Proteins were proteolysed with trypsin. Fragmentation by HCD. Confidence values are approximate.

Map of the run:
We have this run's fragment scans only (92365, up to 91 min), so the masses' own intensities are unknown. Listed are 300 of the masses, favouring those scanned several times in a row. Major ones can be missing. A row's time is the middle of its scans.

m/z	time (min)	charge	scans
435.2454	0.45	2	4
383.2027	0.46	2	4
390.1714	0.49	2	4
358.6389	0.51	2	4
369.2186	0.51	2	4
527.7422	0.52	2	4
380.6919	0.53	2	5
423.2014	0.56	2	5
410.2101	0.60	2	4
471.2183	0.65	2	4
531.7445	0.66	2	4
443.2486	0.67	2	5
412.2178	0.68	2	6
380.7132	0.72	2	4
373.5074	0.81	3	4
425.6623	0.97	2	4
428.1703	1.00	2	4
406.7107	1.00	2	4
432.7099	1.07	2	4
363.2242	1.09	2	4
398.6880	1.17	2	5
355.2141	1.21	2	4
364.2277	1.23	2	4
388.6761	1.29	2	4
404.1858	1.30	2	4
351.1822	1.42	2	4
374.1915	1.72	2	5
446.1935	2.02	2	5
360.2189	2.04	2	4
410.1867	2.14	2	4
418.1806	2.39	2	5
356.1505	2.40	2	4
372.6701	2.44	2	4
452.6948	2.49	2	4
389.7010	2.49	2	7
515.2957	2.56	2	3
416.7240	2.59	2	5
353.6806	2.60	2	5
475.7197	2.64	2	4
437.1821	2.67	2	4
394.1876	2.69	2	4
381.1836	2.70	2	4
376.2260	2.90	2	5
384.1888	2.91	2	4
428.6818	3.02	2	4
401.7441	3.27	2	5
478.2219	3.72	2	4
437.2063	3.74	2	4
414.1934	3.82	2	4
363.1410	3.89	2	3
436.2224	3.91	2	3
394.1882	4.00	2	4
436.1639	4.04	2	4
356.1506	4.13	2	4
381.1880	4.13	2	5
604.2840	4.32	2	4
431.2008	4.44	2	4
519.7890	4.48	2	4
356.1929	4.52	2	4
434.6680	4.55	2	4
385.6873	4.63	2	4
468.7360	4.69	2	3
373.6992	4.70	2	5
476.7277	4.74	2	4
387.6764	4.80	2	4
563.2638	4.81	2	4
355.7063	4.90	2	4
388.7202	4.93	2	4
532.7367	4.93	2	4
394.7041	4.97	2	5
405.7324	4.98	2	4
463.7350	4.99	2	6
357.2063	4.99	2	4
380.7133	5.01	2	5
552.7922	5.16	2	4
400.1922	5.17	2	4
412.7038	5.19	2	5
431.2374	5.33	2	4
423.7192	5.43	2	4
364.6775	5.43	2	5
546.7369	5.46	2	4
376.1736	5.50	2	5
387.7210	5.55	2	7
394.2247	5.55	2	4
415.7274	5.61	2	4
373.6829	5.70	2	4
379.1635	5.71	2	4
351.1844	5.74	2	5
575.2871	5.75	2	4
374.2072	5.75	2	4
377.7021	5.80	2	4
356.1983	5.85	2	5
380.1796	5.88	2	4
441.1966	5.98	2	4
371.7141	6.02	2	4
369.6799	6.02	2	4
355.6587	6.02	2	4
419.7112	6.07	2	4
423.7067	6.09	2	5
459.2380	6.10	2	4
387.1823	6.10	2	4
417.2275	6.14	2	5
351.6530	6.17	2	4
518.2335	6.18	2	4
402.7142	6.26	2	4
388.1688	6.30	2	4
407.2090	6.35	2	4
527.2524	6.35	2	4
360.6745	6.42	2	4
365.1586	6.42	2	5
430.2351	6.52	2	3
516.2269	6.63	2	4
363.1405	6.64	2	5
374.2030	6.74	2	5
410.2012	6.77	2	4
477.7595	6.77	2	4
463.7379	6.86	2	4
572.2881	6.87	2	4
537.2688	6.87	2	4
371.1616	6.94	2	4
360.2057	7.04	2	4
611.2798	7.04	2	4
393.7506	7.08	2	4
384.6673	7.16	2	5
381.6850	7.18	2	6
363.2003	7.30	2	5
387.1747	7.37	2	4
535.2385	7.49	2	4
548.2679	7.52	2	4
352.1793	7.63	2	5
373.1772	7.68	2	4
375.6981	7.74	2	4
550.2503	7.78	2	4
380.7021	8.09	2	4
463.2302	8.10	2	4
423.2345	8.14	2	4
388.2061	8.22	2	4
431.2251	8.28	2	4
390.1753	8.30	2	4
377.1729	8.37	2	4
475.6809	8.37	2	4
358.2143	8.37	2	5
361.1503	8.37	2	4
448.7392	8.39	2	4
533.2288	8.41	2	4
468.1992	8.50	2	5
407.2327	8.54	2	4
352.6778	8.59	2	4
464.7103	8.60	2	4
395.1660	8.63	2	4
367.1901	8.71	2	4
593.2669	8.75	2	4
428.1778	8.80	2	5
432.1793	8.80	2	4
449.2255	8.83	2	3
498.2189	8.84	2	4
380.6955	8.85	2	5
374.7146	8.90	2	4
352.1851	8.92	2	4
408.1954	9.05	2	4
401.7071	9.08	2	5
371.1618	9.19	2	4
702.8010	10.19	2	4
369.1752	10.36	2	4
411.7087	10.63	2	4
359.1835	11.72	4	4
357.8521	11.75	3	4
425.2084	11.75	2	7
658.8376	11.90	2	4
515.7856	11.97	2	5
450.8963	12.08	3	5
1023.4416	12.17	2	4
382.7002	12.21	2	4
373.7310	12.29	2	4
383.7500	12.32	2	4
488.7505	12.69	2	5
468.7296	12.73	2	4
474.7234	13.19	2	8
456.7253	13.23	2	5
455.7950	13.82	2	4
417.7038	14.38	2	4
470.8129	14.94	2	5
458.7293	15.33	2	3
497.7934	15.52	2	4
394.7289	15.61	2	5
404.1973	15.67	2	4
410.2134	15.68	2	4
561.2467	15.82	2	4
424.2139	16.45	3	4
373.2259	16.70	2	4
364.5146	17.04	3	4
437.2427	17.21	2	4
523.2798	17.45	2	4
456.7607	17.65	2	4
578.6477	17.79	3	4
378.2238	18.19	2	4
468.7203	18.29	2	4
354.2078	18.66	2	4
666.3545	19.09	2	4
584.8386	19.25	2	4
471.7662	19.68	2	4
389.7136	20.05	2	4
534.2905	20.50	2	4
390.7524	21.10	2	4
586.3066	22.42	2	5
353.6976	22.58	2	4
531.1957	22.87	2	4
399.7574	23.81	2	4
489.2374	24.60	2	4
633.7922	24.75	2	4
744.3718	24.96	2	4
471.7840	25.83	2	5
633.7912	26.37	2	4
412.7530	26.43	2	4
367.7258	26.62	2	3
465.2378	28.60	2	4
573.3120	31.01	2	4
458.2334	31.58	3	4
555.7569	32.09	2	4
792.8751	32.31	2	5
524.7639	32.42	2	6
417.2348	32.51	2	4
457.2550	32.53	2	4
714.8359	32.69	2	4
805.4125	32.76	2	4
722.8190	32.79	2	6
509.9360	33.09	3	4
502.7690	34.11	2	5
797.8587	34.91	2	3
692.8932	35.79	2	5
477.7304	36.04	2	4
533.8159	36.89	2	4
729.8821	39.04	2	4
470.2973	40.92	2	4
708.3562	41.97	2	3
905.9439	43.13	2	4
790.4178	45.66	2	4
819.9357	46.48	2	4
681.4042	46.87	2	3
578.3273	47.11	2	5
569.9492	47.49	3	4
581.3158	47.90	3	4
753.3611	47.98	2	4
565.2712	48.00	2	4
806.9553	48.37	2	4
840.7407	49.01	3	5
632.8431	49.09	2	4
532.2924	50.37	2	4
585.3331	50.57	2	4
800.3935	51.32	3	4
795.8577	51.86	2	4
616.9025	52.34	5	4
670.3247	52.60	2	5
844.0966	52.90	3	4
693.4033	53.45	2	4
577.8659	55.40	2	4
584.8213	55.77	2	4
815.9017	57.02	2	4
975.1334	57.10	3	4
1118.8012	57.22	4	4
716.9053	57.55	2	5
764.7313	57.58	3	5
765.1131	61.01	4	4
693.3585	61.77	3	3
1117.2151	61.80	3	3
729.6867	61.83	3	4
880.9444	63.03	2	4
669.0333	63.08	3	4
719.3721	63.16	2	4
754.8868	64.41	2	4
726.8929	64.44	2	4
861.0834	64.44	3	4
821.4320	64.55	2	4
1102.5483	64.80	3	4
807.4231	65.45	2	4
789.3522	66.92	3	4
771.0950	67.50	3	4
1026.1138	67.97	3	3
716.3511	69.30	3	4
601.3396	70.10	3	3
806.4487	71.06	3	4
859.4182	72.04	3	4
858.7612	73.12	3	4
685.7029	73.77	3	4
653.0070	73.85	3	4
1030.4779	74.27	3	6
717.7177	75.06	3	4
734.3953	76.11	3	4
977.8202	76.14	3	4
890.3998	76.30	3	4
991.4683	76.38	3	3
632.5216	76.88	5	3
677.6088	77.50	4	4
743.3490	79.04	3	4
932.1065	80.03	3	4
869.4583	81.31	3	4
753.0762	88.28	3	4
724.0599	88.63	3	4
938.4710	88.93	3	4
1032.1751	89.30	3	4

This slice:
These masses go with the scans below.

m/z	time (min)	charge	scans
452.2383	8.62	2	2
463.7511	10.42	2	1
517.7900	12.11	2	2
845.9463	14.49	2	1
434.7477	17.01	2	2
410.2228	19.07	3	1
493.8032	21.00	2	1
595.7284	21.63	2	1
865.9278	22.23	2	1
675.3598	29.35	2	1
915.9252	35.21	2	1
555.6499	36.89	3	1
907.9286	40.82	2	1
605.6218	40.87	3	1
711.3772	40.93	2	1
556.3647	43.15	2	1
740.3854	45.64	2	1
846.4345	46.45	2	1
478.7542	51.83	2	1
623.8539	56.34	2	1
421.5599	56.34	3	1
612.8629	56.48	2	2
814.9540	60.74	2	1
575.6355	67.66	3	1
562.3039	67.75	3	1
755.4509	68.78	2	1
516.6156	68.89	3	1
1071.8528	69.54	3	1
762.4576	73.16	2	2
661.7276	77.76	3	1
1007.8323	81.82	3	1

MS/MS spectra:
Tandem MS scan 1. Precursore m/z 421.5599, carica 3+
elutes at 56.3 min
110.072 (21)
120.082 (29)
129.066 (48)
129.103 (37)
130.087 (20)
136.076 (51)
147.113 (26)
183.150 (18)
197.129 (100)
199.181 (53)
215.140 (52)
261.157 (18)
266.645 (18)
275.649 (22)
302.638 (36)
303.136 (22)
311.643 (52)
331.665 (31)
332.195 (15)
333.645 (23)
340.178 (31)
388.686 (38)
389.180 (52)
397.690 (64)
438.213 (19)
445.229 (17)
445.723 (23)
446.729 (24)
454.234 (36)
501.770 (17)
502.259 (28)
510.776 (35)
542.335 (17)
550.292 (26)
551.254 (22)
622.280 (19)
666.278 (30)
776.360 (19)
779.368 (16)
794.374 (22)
Peaks accounted for: y1 +K 147.113 | y2 +N 261.157 | y3 +A 332.195 | y5 +PL 542.335 | y7 +D(ca)V 794.374 | y7^2+ 397.690 | y8^2+ +I 454.234 | y9^2+ +I 510.776 | b5 622.280 | y1-H2O 129.103 | y1-NH3 130.087 | y7-H2O 776.360 | y7-H2O^2+ 388.686 | y7-NH3^2+ 389.180 | y8-H2O^2+ 445.229 | y8-NH3^2+ 445.723 | y9-H2O^2+ 501.770 | y9-NH3^2+ 502.259 | a2 215.140 | int. VP 197.129
Top candidate: EIIIDVPLANK and a calcium ion in place of two protons (+37.947 Da), position not fixed by the fragments [highly likely, 90%]

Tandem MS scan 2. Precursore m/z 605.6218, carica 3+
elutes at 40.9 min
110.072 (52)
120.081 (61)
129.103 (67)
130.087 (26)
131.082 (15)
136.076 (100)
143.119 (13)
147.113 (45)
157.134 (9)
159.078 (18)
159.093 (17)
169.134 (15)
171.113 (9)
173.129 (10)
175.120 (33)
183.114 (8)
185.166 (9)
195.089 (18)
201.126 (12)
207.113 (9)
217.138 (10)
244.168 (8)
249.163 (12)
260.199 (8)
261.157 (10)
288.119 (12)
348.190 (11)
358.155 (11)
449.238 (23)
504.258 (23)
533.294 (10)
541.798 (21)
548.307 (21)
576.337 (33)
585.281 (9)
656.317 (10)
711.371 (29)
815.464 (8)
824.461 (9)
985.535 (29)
Peaks accounted for: y1 +K 147.113 | y2 +N 261.157 | y2^2+ 131.082 | y3 +S 348.190 | y4 +T 449.238 | y5 +V 548.307 | y6 +Y 711.371 | y7 +I 824.461 | b2 +SA 159.078 | b3 +E 288.119 | y1-H2O 129.103 | y1-NH3 130.087 | Y immonium 136.076
Top candidate: SAEMVTDEGAIYVTSNK [almost certain, 99%]

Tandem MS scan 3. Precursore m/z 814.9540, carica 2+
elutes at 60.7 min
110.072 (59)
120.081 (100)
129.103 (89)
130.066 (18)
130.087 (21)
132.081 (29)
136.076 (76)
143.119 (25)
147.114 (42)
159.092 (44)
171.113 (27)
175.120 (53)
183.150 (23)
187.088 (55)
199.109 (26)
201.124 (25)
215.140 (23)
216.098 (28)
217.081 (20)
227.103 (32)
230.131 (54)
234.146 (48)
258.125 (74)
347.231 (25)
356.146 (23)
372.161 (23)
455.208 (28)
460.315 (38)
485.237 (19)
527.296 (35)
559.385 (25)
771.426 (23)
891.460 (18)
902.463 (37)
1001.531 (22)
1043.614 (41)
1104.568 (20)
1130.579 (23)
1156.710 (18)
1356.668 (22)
Peaks accounted for: y1 +K 147.114 | y2 +S 234.146 | y3 +L 347.231 | y4 +L 460.315 | y5 +V 559.385 | y9 1043.614 | y10 +L 1156.710 | b2 +AW 258.125 | y1-H2O 129.103 | y1-NH3 130.087 | b4-H2O 455.208 | a2 230.131 | int. LNEQ 485.237 | W immonium 159.092
Top candidate: AWNTLNEQIVLLSK [almost certain, 99%]

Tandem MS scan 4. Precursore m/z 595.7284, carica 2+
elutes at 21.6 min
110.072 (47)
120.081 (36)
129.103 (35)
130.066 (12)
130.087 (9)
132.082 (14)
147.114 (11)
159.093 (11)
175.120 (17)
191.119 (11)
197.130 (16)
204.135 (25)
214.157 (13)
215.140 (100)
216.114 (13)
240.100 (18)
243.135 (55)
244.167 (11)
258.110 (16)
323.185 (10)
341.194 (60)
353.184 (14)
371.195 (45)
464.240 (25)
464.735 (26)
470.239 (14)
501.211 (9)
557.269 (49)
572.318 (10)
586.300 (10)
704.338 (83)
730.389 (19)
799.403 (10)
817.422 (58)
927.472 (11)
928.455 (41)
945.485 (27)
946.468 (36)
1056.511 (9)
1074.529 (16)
Peaks accounted for: no ion series assigned
Top candidate: unassigned
Part of the spectrum fits: LEQLFSEHGK, charge 2, m/z 594.30; its peaks: y1 147.114 | y2 204.135 | b2 243.135 | y3 341.194 | b3 371.195 | y4 470.239 | y5 557.269 | y6 704.338 | y7 817.422 | y8 945.485 | y9 1074.529

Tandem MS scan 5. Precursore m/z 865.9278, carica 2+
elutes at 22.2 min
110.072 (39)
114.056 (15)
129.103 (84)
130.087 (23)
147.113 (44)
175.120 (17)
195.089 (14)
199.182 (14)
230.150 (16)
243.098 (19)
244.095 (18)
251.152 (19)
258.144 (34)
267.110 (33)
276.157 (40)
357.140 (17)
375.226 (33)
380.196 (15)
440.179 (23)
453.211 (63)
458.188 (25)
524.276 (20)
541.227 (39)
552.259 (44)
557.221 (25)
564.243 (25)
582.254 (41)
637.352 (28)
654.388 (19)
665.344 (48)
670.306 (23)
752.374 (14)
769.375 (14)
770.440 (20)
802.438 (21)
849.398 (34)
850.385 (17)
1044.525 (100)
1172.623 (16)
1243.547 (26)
Peaks accounted for: y1 +K 147.113 | y2 +E 276.157 | y3 +V 375.226 | y9 1044.525 | y10 +K 1172.623 | b1 +(ac)-A 114.056 | b2 +E 243.098 | b3 +N 357.140 | b4 +T 458.188 | b11 1243.547 | y1-H2O 129.103 | y1-NH3 130.087 | y2-H2O 258.144 | b4-H2O 440.179 | b5-H2O 541.227 | b6-NH3 670.306 | int. TK 230.150 | int. EN 244.095 | int. PSNEE 557.221
Top candidate: (ac)-AENTTKPSNEEIVEK [almost certain, 99%]

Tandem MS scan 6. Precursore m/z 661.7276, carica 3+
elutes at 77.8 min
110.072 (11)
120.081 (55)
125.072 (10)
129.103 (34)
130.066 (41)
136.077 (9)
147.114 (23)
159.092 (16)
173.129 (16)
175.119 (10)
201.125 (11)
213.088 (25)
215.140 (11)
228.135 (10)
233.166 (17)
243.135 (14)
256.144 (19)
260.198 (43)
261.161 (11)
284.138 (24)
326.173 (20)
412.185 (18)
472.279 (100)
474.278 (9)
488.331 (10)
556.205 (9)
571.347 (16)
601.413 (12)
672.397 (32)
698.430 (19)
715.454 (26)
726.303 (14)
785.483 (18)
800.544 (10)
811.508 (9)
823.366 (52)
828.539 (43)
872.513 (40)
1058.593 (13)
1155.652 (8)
Peaks accounted for: y1 +K 147.114 | y2 +I 260.198 | y4 +PD 472.279 | y5 +V 571.347 | y6 +T 672.397 | y7 +L 785.483 | y8 +S 872.513 | y9 +W 1058.593 | y10 +P 1155.652 | b4 488.331 | b5 +L 601.413 | b6 +N 715.454 | b7 +L 828.539 | y1-H2O 129.103 | b6-NH3 698.430 | b7-NH3 811.508 | a7 800.544 | int. SL-CO 173.129 | int. SL 201.125 | int. PD 213.088 | int. LT 215.140 | int. LN 228.135 | int. LF-CO 233.166 | int. LF 261.161 | int. PDI 326.173 | F immonium 120.081 | W immonium 159.092
Top candidate: KLFVLNLPWSLTVPDIK [almost certain, 99%]

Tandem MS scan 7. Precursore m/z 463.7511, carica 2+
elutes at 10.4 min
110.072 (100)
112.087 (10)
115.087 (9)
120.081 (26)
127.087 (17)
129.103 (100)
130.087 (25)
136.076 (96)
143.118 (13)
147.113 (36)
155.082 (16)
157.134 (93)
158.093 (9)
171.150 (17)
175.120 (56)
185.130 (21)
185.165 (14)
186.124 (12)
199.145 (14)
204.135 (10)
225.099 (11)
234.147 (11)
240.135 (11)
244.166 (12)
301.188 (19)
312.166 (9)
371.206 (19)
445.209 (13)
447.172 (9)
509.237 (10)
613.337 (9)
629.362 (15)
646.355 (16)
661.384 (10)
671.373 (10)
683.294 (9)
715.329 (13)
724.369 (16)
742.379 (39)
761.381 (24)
Peaks accounted for: y1 +K 147.113 | y2 +S 234.147 | y3 +H 371.206 | y5 +EL 613.337 | y6 +E 742.379 | b2 +AI 185.130 | y1-H2O 129.103 | y1-NH3 130.087 | y6-H2O 724.369 | a2 157.134 | int. EELH 509.237 | H immonium 110.072
Top candidate: AIEELHSK [almost certain, 99%]

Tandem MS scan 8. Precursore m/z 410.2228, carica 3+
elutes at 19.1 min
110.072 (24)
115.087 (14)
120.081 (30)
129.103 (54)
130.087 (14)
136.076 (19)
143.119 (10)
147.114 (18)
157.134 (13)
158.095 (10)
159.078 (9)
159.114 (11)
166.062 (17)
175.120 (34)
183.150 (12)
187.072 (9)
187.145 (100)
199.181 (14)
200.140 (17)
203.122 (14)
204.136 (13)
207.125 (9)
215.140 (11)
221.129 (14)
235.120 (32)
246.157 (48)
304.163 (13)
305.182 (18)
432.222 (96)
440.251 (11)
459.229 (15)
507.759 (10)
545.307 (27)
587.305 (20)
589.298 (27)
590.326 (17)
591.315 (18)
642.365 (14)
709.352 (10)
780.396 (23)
Peaks accounted for: y1 +R 175.120 | y2 +A 246.157 | y4 +GE 432.222 | y5 +L 545.307 | y6 +P 642.365 | b5 587.305 | y1-NH3 158.095 | b4-H2O 440.251
Top candidate: TDKIEPLGEAR [highly likely, 85%]; else TDKLEPLGEAR [less likely, 15%]
These differ only by I and L, which have the same mass.

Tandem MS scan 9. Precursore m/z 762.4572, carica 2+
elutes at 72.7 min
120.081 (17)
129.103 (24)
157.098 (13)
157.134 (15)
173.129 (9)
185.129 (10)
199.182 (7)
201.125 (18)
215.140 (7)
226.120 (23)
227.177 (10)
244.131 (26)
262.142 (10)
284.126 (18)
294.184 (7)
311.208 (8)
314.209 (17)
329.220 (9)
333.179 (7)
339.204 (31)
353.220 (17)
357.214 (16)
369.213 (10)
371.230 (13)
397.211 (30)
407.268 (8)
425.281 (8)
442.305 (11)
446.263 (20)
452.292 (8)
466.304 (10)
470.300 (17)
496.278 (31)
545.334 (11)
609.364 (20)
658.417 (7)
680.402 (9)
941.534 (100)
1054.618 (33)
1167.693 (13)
Peaks accounted for: no ion series assigned
Top candidate: unidentified

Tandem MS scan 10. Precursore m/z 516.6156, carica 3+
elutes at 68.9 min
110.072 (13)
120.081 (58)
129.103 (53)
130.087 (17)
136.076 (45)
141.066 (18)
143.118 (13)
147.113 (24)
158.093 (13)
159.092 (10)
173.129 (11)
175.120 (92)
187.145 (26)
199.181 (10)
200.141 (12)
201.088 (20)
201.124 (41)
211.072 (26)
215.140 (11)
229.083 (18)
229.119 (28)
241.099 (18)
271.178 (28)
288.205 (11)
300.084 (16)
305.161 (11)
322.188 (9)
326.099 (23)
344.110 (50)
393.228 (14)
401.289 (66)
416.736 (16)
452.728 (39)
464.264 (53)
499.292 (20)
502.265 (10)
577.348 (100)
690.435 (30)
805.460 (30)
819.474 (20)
Peaks accounted for: no ion series assigned
Top candidate: unidentified

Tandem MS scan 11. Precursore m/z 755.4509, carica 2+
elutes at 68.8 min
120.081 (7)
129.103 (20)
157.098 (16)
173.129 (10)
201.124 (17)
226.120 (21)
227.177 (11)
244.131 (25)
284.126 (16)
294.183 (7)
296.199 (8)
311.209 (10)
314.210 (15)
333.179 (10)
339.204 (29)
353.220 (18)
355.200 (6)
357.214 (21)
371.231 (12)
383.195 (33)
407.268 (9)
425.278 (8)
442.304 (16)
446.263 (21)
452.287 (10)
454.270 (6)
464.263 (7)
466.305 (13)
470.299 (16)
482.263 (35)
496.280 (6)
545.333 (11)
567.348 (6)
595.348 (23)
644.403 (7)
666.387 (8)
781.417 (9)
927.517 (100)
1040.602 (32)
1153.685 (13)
Peaks accounted for: y3 +ADK 333.179 | y4 +I 446.263 | y5 +V 545.333 | y6 +V 644.403 | y9 +PAD 927.517 | y9^2+ 464.263 | y10 +L 1040.602 | y11 +L 1153.685 | b2 +GV 157.098 | b3 +S 244.131 | b4 +L 357.214 | b5 +L 470.299 | b3-H2O 226.120 | b4-H2O 339.204 | b5-H2O 452.287 | a2 129.103 | a5 442.304 | int. SL-CO 173.129 | int. SL 201.124 | int. LL 227.177 | int. PAD 284.126 | int. SLL-H2O 296.199 | int. SLL 314.210 | int. PADV 383.195 | int. PADVV 482.263 | int. PADVVI 595.348
Top candidate: GVSLLLPADVVIADK [almost certain, 99%]

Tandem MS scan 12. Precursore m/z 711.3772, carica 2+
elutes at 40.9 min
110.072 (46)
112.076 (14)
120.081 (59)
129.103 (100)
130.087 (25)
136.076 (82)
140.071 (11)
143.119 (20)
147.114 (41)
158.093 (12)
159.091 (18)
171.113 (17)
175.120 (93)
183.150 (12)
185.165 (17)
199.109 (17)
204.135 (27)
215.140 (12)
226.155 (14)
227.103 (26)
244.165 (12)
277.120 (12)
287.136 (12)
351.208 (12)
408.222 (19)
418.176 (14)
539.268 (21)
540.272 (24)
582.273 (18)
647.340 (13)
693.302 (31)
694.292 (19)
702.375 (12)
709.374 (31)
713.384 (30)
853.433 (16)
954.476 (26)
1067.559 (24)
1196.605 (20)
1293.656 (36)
Peaks accounted for: y1 +R 175.120 | y7 853.433 | y8 +T 954.476 | y9 +L 1067.559 | y10 +E 1196.605 | y11 +P 1293.656 | b2 +KP 226.155 | y1-NH3 158.093 | prec-H2O^2+ 702.375 | F immonium 120.081
Top candidate: KPELTSEIMAFR [almost certain, 99%]

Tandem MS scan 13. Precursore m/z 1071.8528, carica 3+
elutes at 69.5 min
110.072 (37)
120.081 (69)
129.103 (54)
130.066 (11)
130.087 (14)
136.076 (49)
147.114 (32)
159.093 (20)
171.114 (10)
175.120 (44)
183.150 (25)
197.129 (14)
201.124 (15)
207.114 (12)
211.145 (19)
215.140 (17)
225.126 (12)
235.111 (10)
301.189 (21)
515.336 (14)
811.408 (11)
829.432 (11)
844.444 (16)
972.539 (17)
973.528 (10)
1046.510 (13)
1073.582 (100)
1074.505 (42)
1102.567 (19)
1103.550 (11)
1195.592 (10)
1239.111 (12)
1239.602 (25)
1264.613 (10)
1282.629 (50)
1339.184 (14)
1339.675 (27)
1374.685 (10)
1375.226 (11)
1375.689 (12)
Peaks accounted for: y1 +R 175.120 | y4 +LIN 515.336 | y9 972.539 | y15^2+ 829.432 | y20^2+ 1102.567 | y22^2+ +AD 1195.592 | y23^2+ +S 1239.111 | y24^2+ +S 1282.629 | y25^2+ +I 1339.184 | y26^2+ +A 1374.685 | b2 +FS 235.111 | a2 207.114 | F immonium 120.081 | y23^2+ M+1 1239.602 | y25^2+ M+1 1339.675
Top candidate: FSGSSAISSADLFGNDDRADLDLTAGDLINR [highly likely, 90%]

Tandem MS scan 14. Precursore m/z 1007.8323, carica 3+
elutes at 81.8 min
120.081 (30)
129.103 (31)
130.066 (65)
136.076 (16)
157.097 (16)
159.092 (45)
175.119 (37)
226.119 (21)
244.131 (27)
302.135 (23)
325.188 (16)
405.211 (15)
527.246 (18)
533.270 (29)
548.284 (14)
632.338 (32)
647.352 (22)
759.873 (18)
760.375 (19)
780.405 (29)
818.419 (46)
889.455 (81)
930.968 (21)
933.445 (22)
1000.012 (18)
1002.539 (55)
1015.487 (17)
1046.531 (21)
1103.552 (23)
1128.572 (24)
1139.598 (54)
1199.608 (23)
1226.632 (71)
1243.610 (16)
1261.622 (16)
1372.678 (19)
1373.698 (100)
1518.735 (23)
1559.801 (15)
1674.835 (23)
Peaks accounted for: no ion series assigned
Top candidate: unidentified

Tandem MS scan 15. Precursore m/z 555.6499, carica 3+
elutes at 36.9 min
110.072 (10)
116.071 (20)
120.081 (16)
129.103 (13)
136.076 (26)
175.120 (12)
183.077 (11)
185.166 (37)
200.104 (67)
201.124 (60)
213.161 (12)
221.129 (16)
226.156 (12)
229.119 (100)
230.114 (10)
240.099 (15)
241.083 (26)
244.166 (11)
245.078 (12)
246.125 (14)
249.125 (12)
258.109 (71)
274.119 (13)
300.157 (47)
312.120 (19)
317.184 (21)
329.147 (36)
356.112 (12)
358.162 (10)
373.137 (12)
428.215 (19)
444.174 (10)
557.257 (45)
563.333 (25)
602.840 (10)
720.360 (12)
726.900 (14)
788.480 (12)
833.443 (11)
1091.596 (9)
Peaks accounted for: y1 +R 175.120 | y5 563.333 | y7 +PK 788.480 | y10 +TDS 1091.596 | y11^2+ +I 602.840 | y13^2+ +TF 726.900 | b2 +LV 213.161 | a2 185.166 | F immonium 120.081
Top candidate: LVTFITDSPKPPPPR [highly likely, 90%]

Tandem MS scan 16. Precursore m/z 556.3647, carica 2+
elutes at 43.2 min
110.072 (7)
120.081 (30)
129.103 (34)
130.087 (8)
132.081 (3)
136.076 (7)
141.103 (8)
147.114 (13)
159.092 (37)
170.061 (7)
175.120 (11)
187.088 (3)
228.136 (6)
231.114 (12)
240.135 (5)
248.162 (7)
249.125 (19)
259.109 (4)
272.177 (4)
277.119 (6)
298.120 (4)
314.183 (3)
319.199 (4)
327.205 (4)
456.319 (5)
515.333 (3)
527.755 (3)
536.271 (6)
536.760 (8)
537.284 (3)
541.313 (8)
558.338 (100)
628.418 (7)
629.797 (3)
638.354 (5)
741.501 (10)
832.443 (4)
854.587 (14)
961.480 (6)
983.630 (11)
Peaks accounted for: y1 +R 175.120 | y4 +NLL 515.333 | y5 +L 628.418 | y6 +L 741.501 | y7 +I 854.587 | y8 +E 983.630 | b2-H2O 240.135
Top candidate: KEILLNLLR [highly likely, 90%]

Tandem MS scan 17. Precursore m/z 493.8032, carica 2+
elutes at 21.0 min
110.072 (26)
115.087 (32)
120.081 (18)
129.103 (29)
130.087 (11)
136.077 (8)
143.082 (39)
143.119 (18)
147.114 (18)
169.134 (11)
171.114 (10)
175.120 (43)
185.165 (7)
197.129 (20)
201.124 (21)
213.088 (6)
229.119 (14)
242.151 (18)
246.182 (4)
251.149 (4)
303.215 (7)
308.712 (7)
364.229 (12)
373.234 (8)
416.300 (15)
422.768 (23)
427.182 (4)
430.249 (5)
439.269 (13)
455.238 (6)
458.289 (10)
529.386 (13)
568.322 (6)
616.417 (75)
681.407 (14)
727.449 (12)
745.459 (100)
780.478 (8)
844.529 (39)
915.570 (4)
Peaks accounted for: y1 +R 175.120 | y2 +K 303.215 | y3 +L 416.300 | y4 +I 529.386 | y5 +S 616.417 | y5^2+ 308.712 | y6 +E 745.459 | y6^2+ 373.234 | y7 +V 844.529 | y7^2+ 422.768 | y8 +A 915.570 | y8^2+ 458.289 | b2 +AA 143.082 | b3 +V 242.151 | y6-H2O 727.449 | y6-H2O^2+ 364.229 | a2 115.087 | int. AV-CO 143.119 | int. AV 171.114 | int. SI 201.124 | int. VE 229.119
Top candidate: AAVESILKR [almost certain, 99%]

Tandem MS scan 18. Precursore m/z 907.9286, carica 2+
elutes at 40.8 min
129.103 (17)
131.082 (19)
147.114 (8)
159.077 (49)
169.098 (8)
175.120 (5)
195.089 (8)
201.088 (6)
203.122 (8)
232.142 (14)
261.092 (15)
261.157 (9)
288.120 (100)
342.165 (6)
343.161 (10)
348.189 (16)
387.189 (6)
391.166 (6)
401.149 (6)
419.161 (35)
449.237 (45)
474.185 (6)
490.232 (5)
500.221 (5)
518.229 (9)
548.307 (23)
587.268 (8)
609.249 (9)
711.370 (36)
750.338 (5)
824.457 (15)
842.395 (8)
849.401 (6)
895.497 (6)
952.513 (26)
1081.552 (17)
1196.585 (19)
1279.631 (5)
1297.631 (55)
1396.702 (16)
The same neutral mass as scan 2, at another charge and at about the same time. Recurring here: that scan's b3, y1, y2, y3, y4, y5, y6 and y7.
Peaks accounted for: y1 +K 147.114 | y2 +N 261.157 | y3 +S 348.189 | y4 +T 449.237 | y5 +V 548.307 | y6 +Y 711.370 | y7 +I 824.457 | y8 +A 895.497 | y9 +G 952.513 | y10 +E 1081.552 | y11 +D 1196.585 | y12 +T 1297.631 | y13 +V 1396.702 | b2 +SA 159.077 | b3 +E 288.120 | b4 +M 419.161 | b5 +V 518.229 | y1-H2O 129.103 | y12-H2O 1279.631 | b4-H2O 401.149 | b5-H2O 500.221 | a2 131.082 | a4 391.166 | a5 490.232 | int. AE 201.088 | int. EM 261.092
Top candidate: SAEMVTDEGAIYVTSNK [almost certain, 99%]

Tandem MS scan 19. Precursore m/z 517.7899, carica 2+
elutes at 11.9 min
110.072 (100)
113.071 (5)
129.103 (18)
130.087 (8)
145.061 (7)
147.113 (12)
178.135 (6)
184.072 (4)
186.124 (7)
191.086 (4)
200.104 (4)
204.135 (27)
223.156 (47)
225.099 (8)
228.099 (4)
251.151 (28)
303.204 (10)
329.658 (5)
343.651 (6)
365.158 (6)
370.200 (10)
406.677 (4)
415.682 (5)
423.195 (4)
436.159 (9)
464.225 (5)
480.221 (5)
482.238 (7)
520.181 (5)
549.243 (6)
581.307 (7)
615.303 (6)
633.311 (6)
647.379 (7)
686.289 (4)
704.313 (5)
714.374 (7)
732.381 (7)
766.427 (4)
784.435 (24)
Peaks accounted for: y1 +K 147.113 | y2 +G 204.135 | y3 +V 303.204 | y7 647.379 | y8 +H 784.435 | b2 +HI 251.151 | b6 633.311 | b7 +V 732.381 | y1-H2O 129.103 | y1-NH3 130.087 | y2-H2O 186.124 | y8-H2O 766.427 | b3-H2O 370.200 | b6-H2O 615.303 | b7-H2O 714.374 | a2 223.156 | int. SG 145.061 | int. HS 225.099 | H immonium 110.072
Top candidate: HIHSGTVVGK [almost certain, 99%]

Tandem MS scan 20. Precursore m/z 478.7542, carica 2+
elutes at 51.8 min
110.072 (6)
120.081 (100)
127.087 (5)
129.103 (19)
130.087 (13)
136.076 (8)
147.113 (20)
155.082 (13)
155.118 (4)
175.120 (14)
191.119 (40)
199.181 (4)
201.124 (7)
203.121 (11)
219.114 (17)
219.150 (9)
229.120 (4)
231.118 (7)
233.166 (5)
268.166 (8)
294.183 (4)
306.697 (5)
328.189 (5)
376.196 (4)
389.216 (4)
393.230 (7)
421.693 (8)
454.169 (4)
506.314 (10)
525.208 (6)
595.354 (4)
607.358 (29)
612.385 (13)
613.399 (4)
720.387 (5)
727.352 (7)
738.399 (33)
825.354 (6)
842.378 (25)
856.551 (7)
Peaks accounted for: y1 +R 175.120 | y3 +FA 393.230 | y4 +L 506.314 | y5 +T 607.358 | y6 +M 738.399 | b2 +AF 219.114 | y3-NH3 376.196 | y6-H2O 720.387 | a2 191.119 | F immonium 120.081
Top candidate: AFMTLFAR [almost certain, 99%]

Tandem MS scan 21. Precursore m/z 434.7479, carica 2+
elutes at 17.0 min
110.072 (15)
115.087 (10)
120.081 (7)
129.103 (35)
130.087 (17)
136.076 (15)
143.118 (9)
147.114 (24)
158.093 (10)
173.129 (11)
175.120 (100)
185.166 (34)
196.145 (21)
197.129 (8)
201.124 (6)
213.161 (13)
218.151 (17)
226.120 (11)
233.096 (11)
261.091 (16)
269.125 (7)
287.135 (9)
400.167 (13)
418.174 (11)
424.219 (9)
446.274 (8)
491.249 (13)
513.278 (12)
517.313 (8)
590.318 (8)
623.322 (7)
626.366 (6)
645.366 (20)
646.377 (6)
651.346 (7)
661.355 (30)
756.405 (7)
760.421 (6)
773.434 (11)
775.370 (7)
Peaks accounted for: no ion series assigned
Top candidate: unidentified

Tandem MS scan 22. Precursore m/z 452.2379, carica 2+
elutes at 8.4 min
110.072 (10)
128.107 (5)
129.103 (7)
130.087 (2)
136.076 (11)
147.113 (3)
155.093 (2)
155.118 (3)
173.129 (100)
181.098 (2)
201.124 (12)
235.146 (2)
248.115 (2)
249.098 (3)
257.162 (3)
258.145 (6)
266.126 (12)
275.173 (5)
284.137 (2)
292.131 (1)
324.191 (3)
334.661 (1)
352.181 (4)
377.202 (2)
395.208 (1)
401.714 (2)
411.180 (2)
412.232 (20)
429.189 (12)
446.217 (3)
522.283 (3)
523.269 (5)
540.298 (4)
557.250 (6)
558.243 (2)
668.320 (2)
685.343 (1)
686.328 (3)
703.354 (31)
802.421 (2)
Peaks accounted for: y1 +K 147.113 | y2 +Q 275.173 | y3 +H 412.232 | y5 +YQ 703.354 | y5^2+ 352.181 | y6 +V 802.421 | y6^2+ 401.714 | b2 +TV 201.124 | y1-H2O 129.103 | y1-NH3 130.087 | y2-H2O 257.162 | y2-NH3 258.145 | y3-NH3 395.208 | y4-H2O 522.283 | y4-NH3 523.269 | y5-NH3 686.328 | a2 173.129 | int. QH 266.126 | int. YQ 292.131 | int. YQH 429.189 | int. YQHQ 557.250 | H immonium 110.072 | Y immonium 136.076
Top candidate: TVYQHQK [almost certain, 99%]

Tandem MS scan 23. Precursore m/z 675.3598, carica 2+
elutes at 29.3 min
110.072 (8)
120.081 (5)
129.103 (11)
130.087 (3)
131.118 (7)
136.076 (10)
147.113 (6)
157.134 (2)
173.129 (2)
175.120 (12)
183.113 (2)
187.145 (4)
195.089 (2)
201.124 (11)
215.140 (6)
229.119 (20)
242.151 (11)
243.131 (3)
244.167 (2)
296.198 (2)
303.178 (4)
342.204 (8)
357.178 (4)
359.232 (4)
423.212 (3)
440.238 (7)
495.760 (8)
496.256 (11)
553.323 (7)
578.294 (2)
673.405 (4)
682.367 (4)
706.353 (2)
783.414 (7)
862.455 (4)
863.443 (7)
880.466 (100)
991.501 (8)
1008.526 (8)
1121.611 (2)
Peaks accounted for: y1 +R 175.120 | y2 +Q 303.178 | y3 +H 440.238 | y4 +I 553.323 | y5 +E 682.367 | y6 +T 783.414 | y7 +P 880.466 | y8 +Q 1008.526 | y9 +I 1121.611 | b2 +LD 229.119 | b3 +I 342.204 | y3-NH3 423.212 | y7-H2O 862.455 | y7-NH3 863.443 | y8-NH3 991.501 | y8-H2O^2+ 495.760 | y8-NH3^2+ 496.256 | a2 201.124 | int. IQ 242.151 | int. DIQ 357.178 | int. PTEIH 578.294 | int. PTEIHQ 706.353 | H immonium 110.072
Top candidate: LDIQPTEIHQR [almost certain, 99%]

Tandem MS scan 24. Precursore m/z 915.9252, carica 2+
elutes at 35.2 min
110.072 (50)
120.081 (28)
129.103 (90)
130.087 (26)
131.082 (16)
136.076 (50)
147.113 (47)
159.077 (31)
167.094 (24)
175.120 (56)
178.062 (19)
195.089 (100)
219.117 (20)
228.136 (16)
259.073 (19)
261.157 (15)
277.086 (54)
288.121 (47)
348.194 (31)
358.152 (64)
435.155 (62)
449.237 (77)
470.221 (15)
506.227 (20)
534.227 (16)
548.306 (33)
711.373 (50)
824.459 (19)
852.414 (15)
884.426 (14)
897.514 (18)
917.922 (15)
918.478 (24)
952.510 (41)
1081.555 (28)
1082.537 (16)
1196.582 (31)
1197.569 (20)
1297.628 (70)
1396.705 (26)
Against scan 2, the neutral mass is about 15.99 Da heavier. Shared peaks include that scan's b3, y1, y2, y3, y4, y5, y6 and y7.
Peaks accounted for: y1 +K 147.113 | y2 +N 261.157 | y3 +S 348.194 | y4 +T 449.237 | y5 +V 548.306 | y6 +Y 711.373 | y7 +I 824.459 | y9 +GA 952.510 | y10 +E 1081.555 | y11 +D 1196.582 | y12 +T 1297.628 | y13 +V 1396.705 | b2 +SA 159.077 | b3 +E 288.121 | b4 +M(ox) 435.155 | b5 +V 534.227 | y1-H2O 129.103 | y1-NH3 130.087 | a2 131.082 | a5 506.227 | int. EM(ox)-H2O 259.073 | int. EM(ox) 277.086 | Y immonium 136.076
Top candidate: SAEM(ox)VTDEGAIYVTSNK [almost certain, 99%]

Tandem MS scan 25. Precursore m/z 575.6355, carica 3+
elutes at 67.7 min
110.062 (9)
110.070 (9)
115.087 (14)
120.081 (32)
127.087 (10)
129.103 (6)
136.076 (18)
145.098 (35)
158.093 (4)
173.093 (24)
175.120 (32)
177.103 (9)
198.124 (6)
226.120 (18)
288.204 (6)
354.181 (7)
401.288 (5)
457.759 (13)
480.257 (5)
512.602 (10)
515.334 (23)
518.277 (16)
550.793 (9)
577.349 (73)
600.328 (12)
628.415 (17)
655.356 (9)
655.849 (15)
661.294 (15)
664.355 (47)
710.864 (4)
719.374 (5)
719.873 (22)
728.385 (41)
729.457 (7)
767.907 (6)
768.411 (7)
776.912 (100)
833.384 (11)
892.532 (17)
Peaks accounted for: y1 +R 175.120 | y2 +L 288.204 | y3 +L 401.288 | y4 +N 515.334 | y5 +L 628.415 | y6 +T 729.457 | y7 +Y 892.532 | y9^2+ +AD(na) 550.793 | y10^2+ +V 600.328 | y11^2+ +Q 664.355 | y12^2+ +Q 728.385 | y13^2+ +P 776.912 | y13^3+ 518.277 | b2 +AT 173.093 | b8 833.384 | y1-NH3 158.093 | y11-H2O^2+ 655.356 | y11-NH3^2+ 655.849 | y12-H2O^2+ 719.374 | y12-NH3^2+ 719.873 | y13-H2O^2+ 767.907 | a2 145.098 | int. PQ-CO 198.124 | int. PQ 226.120 | int. PQQ 354.181 | int. PQQVAD(na) 661.294 | Y immonium 136.076 | y13-H2O^2+ M+1 768.411
Top candidate: ATPQQVADYTLNLLR with a sodium ion in place of a proton (+21.982 Da) (unlocalised) [highly likely, 90%]

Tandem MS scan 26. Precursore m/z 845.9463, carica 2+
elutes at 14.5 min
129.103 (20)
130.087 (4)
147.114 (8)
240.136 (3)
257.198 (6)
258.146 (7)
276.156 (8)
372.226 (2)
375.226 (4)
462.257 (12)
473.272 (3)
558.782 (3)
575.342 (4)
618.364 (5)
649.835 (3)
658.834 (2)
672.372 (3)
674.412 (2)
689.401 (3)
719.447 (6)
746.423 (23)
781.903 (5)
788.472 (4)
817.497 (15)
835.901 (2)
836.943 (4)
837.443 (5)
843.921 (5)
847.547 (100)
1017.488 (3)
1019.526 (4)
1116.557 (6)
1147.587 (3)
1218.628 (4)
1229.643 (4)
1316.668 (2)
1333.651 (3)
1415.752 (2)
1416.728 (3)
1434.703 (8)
Peaks accounted for: y1 +K 147.114 | y2 +E 276.156 | y3 +V 375.226 | y4 +S 462.257 | y5 +I 575.342 | y6 +V 674.412 | y9 +SEE 1019.526 | y10 +Q 1147.587 | y11 +A 1218.628 | y12 +D 1333.651 | y13 +T 1434.703 | y14^2+ +K 781.903 | b2 +KK 257.198 | b4 +TD 473.272 | b6 +AQ 672.372 | b9 +SEE 1017.488 | b10 +V 1116.557 | b10^2+ 558.782 | b11 +I 1229.643 | b12 +S 1316.668 | b12^2+ 658.834 | b13 +V 1415.752 | y1-H2O 129.103 | y1-NH3 130.087 | y2-H2O 258.146 | b12-H2O^2+ 649.835 | prec-H2O^2+ 836.943 | prec-NH3^2+ 837.443
Top candidate: KKTDAQSEEVISVEK [about even, 50%]; else KKTDAQSEEVLSVEK [about even, 50%]
These differ only by I and L, which have the same mass.

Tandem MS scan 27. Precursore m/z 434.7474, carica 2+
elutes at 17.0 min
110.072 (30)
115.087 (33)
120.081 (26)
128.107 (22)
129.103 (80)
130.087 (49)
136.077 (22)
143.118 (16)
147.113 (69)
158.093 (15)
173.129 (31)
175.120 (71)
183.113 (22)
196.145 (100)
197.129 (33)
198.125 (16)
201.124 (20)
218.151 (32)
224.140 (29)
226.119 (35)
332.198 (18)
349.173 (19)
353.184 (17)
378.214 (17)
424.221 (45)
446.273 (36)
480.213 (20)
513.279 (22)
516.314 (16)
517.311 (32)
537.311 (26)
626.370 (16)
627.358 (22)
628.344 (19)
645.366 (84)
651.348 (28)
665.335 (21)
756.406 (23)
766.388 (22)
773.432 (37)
Peaks accounted for: y1 +K 147.113 | y2 +A 218.151 | y3 +N 332.198 | y5 +AL 516.314 | y6 +E(-h2o) 627.358 | b3 +QIE(-h2o) 353.184 | b4 +A 424.221 | b5 +L 537.311 | b6 +N 651.348 | y1-H2O 129.103 | y1-NH3 130.087 | y2-NH3 201.124 | b2-H2O 224.140
Top candidate: QIE(-h2o)ALNAK [about even, 60%]

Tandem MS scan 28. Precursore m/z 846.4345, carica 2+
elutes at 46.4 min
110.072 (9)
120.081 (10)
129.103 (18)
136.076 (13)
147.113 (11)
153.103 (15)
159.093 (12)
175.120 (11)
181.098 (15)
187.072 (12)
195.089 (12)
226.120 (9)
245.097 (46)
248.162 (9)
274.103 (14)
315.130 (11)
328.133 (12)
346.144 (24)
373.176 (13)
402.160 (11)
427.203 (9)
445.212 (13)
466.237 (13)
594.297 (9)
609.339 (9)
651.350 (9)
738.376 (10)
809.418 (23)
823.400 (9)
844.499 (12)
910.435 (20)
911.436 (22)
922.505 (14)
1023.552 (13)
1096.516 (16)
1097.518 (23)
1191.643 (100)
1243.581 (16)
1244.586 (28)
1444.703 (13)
Peaks accounted for: y1 +R 175.120 | y5 609.339 | y6 +E 738.376 | y7 +A 809.418 | y8 +L 922.505 | y9 +T 1023.552 | y11 +PA 1191.643 | b4 373.176 | y12-H2O^2+ 651.350 | b3-H2O 226.120 | int. SGE 274.103 | int. GEQ 315.130 | Y immonium 136.076
Top candidate: VSGEQPATLAEYTLGR [almost certain, 99%]

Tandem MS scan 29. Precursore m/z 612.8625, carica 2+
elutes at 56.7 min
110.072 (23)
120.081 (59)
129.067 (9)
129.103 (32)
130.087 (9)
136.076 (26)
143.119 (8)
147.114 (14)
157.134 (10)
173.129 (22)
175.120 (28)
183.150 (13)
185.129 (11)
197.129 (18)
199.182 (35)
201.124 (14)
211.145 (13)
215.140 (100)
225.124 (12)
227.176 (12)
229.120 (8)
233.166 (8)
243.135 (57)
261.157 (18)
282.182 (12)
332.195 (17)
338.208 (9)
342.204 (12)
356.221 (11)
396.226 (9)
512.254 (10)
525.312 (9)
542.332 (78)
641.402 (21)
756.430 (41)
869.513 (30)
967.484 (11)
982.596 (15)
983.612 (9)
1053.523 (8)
Compared with scan 1, this peptide measures about 37.95 Da lighter. Shared peaks include scan 1's y1, y2, y3 and y5. Shifted by that mass: scan 1's y7 to 756.430.
Peaks accounted for: y1 +K 147.114 | y2 +N 261.157 | y3 +A 332.195 | y5 +PL 542.332 | y6 +V 641.402 | y7 +D 756.430 | y8 +I 869.513 | y9 +I 982.596 | b2 +EI 243.135 | b3 +I 356.221 | y1-H2O 129.103 | y1-NH3 130.087 | b2-H2O 225.124 | b3-H2O 338.208 | a2 215.140 | int. LA-CO 157.134 | int. PL-CO 183.150 | int. LA 185.129 | int. VP 197.129 | int. II-CO 199.182 | int. ID-CO 201.124 | int. PL 211.145 | int. II 227.176 | int. ID 229.120 | int. PLA 282.182 | int. IID 342.204 | int. PLAN 396.226
Top candidate: EIIIDVPLANK [almost certain, 99%]

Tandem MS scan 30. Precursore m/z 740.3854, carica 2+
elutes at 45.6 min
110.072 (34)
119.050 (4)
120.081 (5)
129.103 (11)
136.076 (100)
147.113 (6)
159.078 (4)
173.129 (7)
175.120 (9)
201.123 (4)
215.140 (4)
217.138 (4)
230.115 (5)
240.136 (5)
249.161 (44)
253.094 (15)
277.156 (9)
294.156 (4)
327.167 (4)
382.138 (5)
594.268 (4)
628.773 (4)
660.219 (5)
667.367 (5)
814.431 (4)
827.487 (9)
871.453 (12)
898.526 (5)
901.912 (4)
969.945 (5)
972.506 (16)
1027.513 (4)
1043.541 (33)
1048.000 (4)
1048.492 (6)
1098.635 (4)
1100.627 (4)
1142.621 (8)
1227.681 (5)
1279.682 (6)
Peaks accounted for: y1 +R 175.120 | y7 827.487 | y8 +A 898.526 | y10 +SL 1098.635 | y11 +E 1227.681 | b2 +DH 253.094 | b3 +E 382.138 | H immonium 110.072 | F immonium 120.081
Top candidate: DHESLAPIFTPPR [highly likely, 90%]

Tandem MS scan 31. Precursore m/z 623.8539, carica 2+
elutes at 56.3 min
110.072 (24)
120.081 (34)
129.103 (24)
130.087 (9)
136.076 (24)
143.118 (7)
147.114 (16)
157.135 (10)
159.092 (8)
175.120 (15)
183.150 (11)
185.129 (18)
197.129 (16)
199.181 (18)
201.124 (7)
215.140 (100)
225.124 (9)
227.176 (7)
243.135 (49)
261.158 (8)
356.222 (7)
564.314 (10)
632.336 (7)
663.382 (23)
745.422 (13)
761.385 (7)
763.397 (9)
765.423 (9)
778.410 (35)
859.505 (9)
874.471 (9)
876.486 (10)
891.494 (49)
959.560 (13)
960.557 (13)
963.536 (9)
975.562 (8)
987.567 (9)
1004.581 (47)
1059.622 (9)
Peaks accounted for: no ion series assigned
Top candidate: not identified

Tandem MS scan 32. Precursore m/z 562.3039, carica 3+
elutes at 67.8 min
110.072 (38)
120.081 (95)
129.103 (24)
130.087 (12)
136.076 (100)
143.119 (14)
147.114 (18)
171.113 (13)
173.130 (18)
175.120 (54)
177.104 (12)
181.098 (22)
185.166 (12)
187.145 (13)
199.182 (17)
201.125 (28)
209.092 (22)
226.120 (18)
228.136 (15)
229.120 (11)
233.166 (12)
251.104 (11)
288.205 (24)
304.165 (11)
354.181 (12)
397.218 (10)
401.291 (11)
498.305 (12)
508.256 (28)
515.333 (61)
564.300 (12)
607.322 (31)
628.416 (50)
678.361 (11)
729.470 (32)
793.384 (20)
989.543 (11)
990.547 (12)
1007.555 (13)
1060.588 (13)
Compared with scan 25, the neutral mass is about 39.99 Da lighter. Shared peaks include scan 25's y1, y2, y3, y4, y5 and y6. Shifted by that mass: scan 25's b8 to 793.384.
Peaks accounted for: y1 +R 175.120 | y2 +L 288.205 | y3 +L 401.291 | y4 +N 515.333 | y5 +L 628.416 | y6 +T 729.470 | y8 +DY 1007.555 | b5 508.256 | b6 +V 607.322 | b7 +A 678.361 | b8 +D 793.384 | y4-NH3 498.305 | y8-H2O 989.543 | y8-NH3 990.547 | y9-H2O 1060.588 | int. VA-CO 143.119 | int. VA 171.113 | int. T(-h2o)P 181.098 | int. PQ 226.120 | int. QV 228.136 | int. PQQ 354.181 | Y immonium 136.076
Top candidate: AT(-h2o)PQQVADYTLNLLR [more likely than not, 80%]

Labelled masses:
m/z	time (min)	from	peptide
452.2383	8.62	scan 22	TVYQHQK
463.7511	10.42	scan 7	AIEELHSK
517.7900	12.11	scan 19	HIHSGTVVGK
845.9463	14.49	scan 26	KKTDAQSEEVISVEK (I or L uncertain)
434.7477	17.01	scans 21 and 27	QIE(-h2o)ALNAK (uncertain)
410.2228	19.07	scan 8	TDKIEPLGEAR
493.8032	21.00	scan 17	AAVESILKR
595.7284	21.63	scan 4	unknown
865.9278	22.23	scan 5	(ac)-AENTTKPSNEEIVEK
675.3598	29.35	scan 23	LDIQPTEIHQR
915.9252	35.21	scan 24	SAEM(ox)VTDEGAIYVTSNK
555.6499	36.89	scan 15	LVTFITDSPKPPPPR
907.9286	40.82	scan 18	SAEMVTDEGAIYVTSNK
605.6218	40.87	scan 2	SAEMVTDEGAIYVTSNK
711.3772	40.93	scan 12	KPELTSEIMAFR
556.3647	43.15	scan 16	KEILLNLLR
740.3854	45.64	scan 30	DHESLAPIFTPPR
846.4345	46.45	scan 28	VSGEQPATLAEYTLGR
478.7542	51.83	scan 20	AFMTLFAR
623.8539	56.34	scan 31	unknown
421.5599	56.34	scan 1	EIIIDVPLANK plus a calcium ion in place of two protons (+37.947 Da), site not determined
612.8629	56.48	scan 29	EIIIDVPLANK
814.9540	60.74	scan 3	AWNTLNEQIVLLSK
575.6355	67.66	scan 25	ATPQQVADYTLNLLR and a sodium ion in place of a proton (+21.982 Da), position not fixed by the fragments
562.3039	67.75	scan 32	AT(-h2o)PQQVADYTLNLLR (uncertain)
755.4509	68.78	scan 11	GVSLLLPADVVIADK
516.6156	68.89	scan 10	unknown
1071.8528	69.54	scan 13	FSGSSAISSADLFGNDDRADLDLTAGDLINR
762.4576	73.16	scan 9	unknown
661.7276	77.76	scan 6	KLFVLNLPWSLTVPDIK
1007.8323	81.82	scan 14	unknown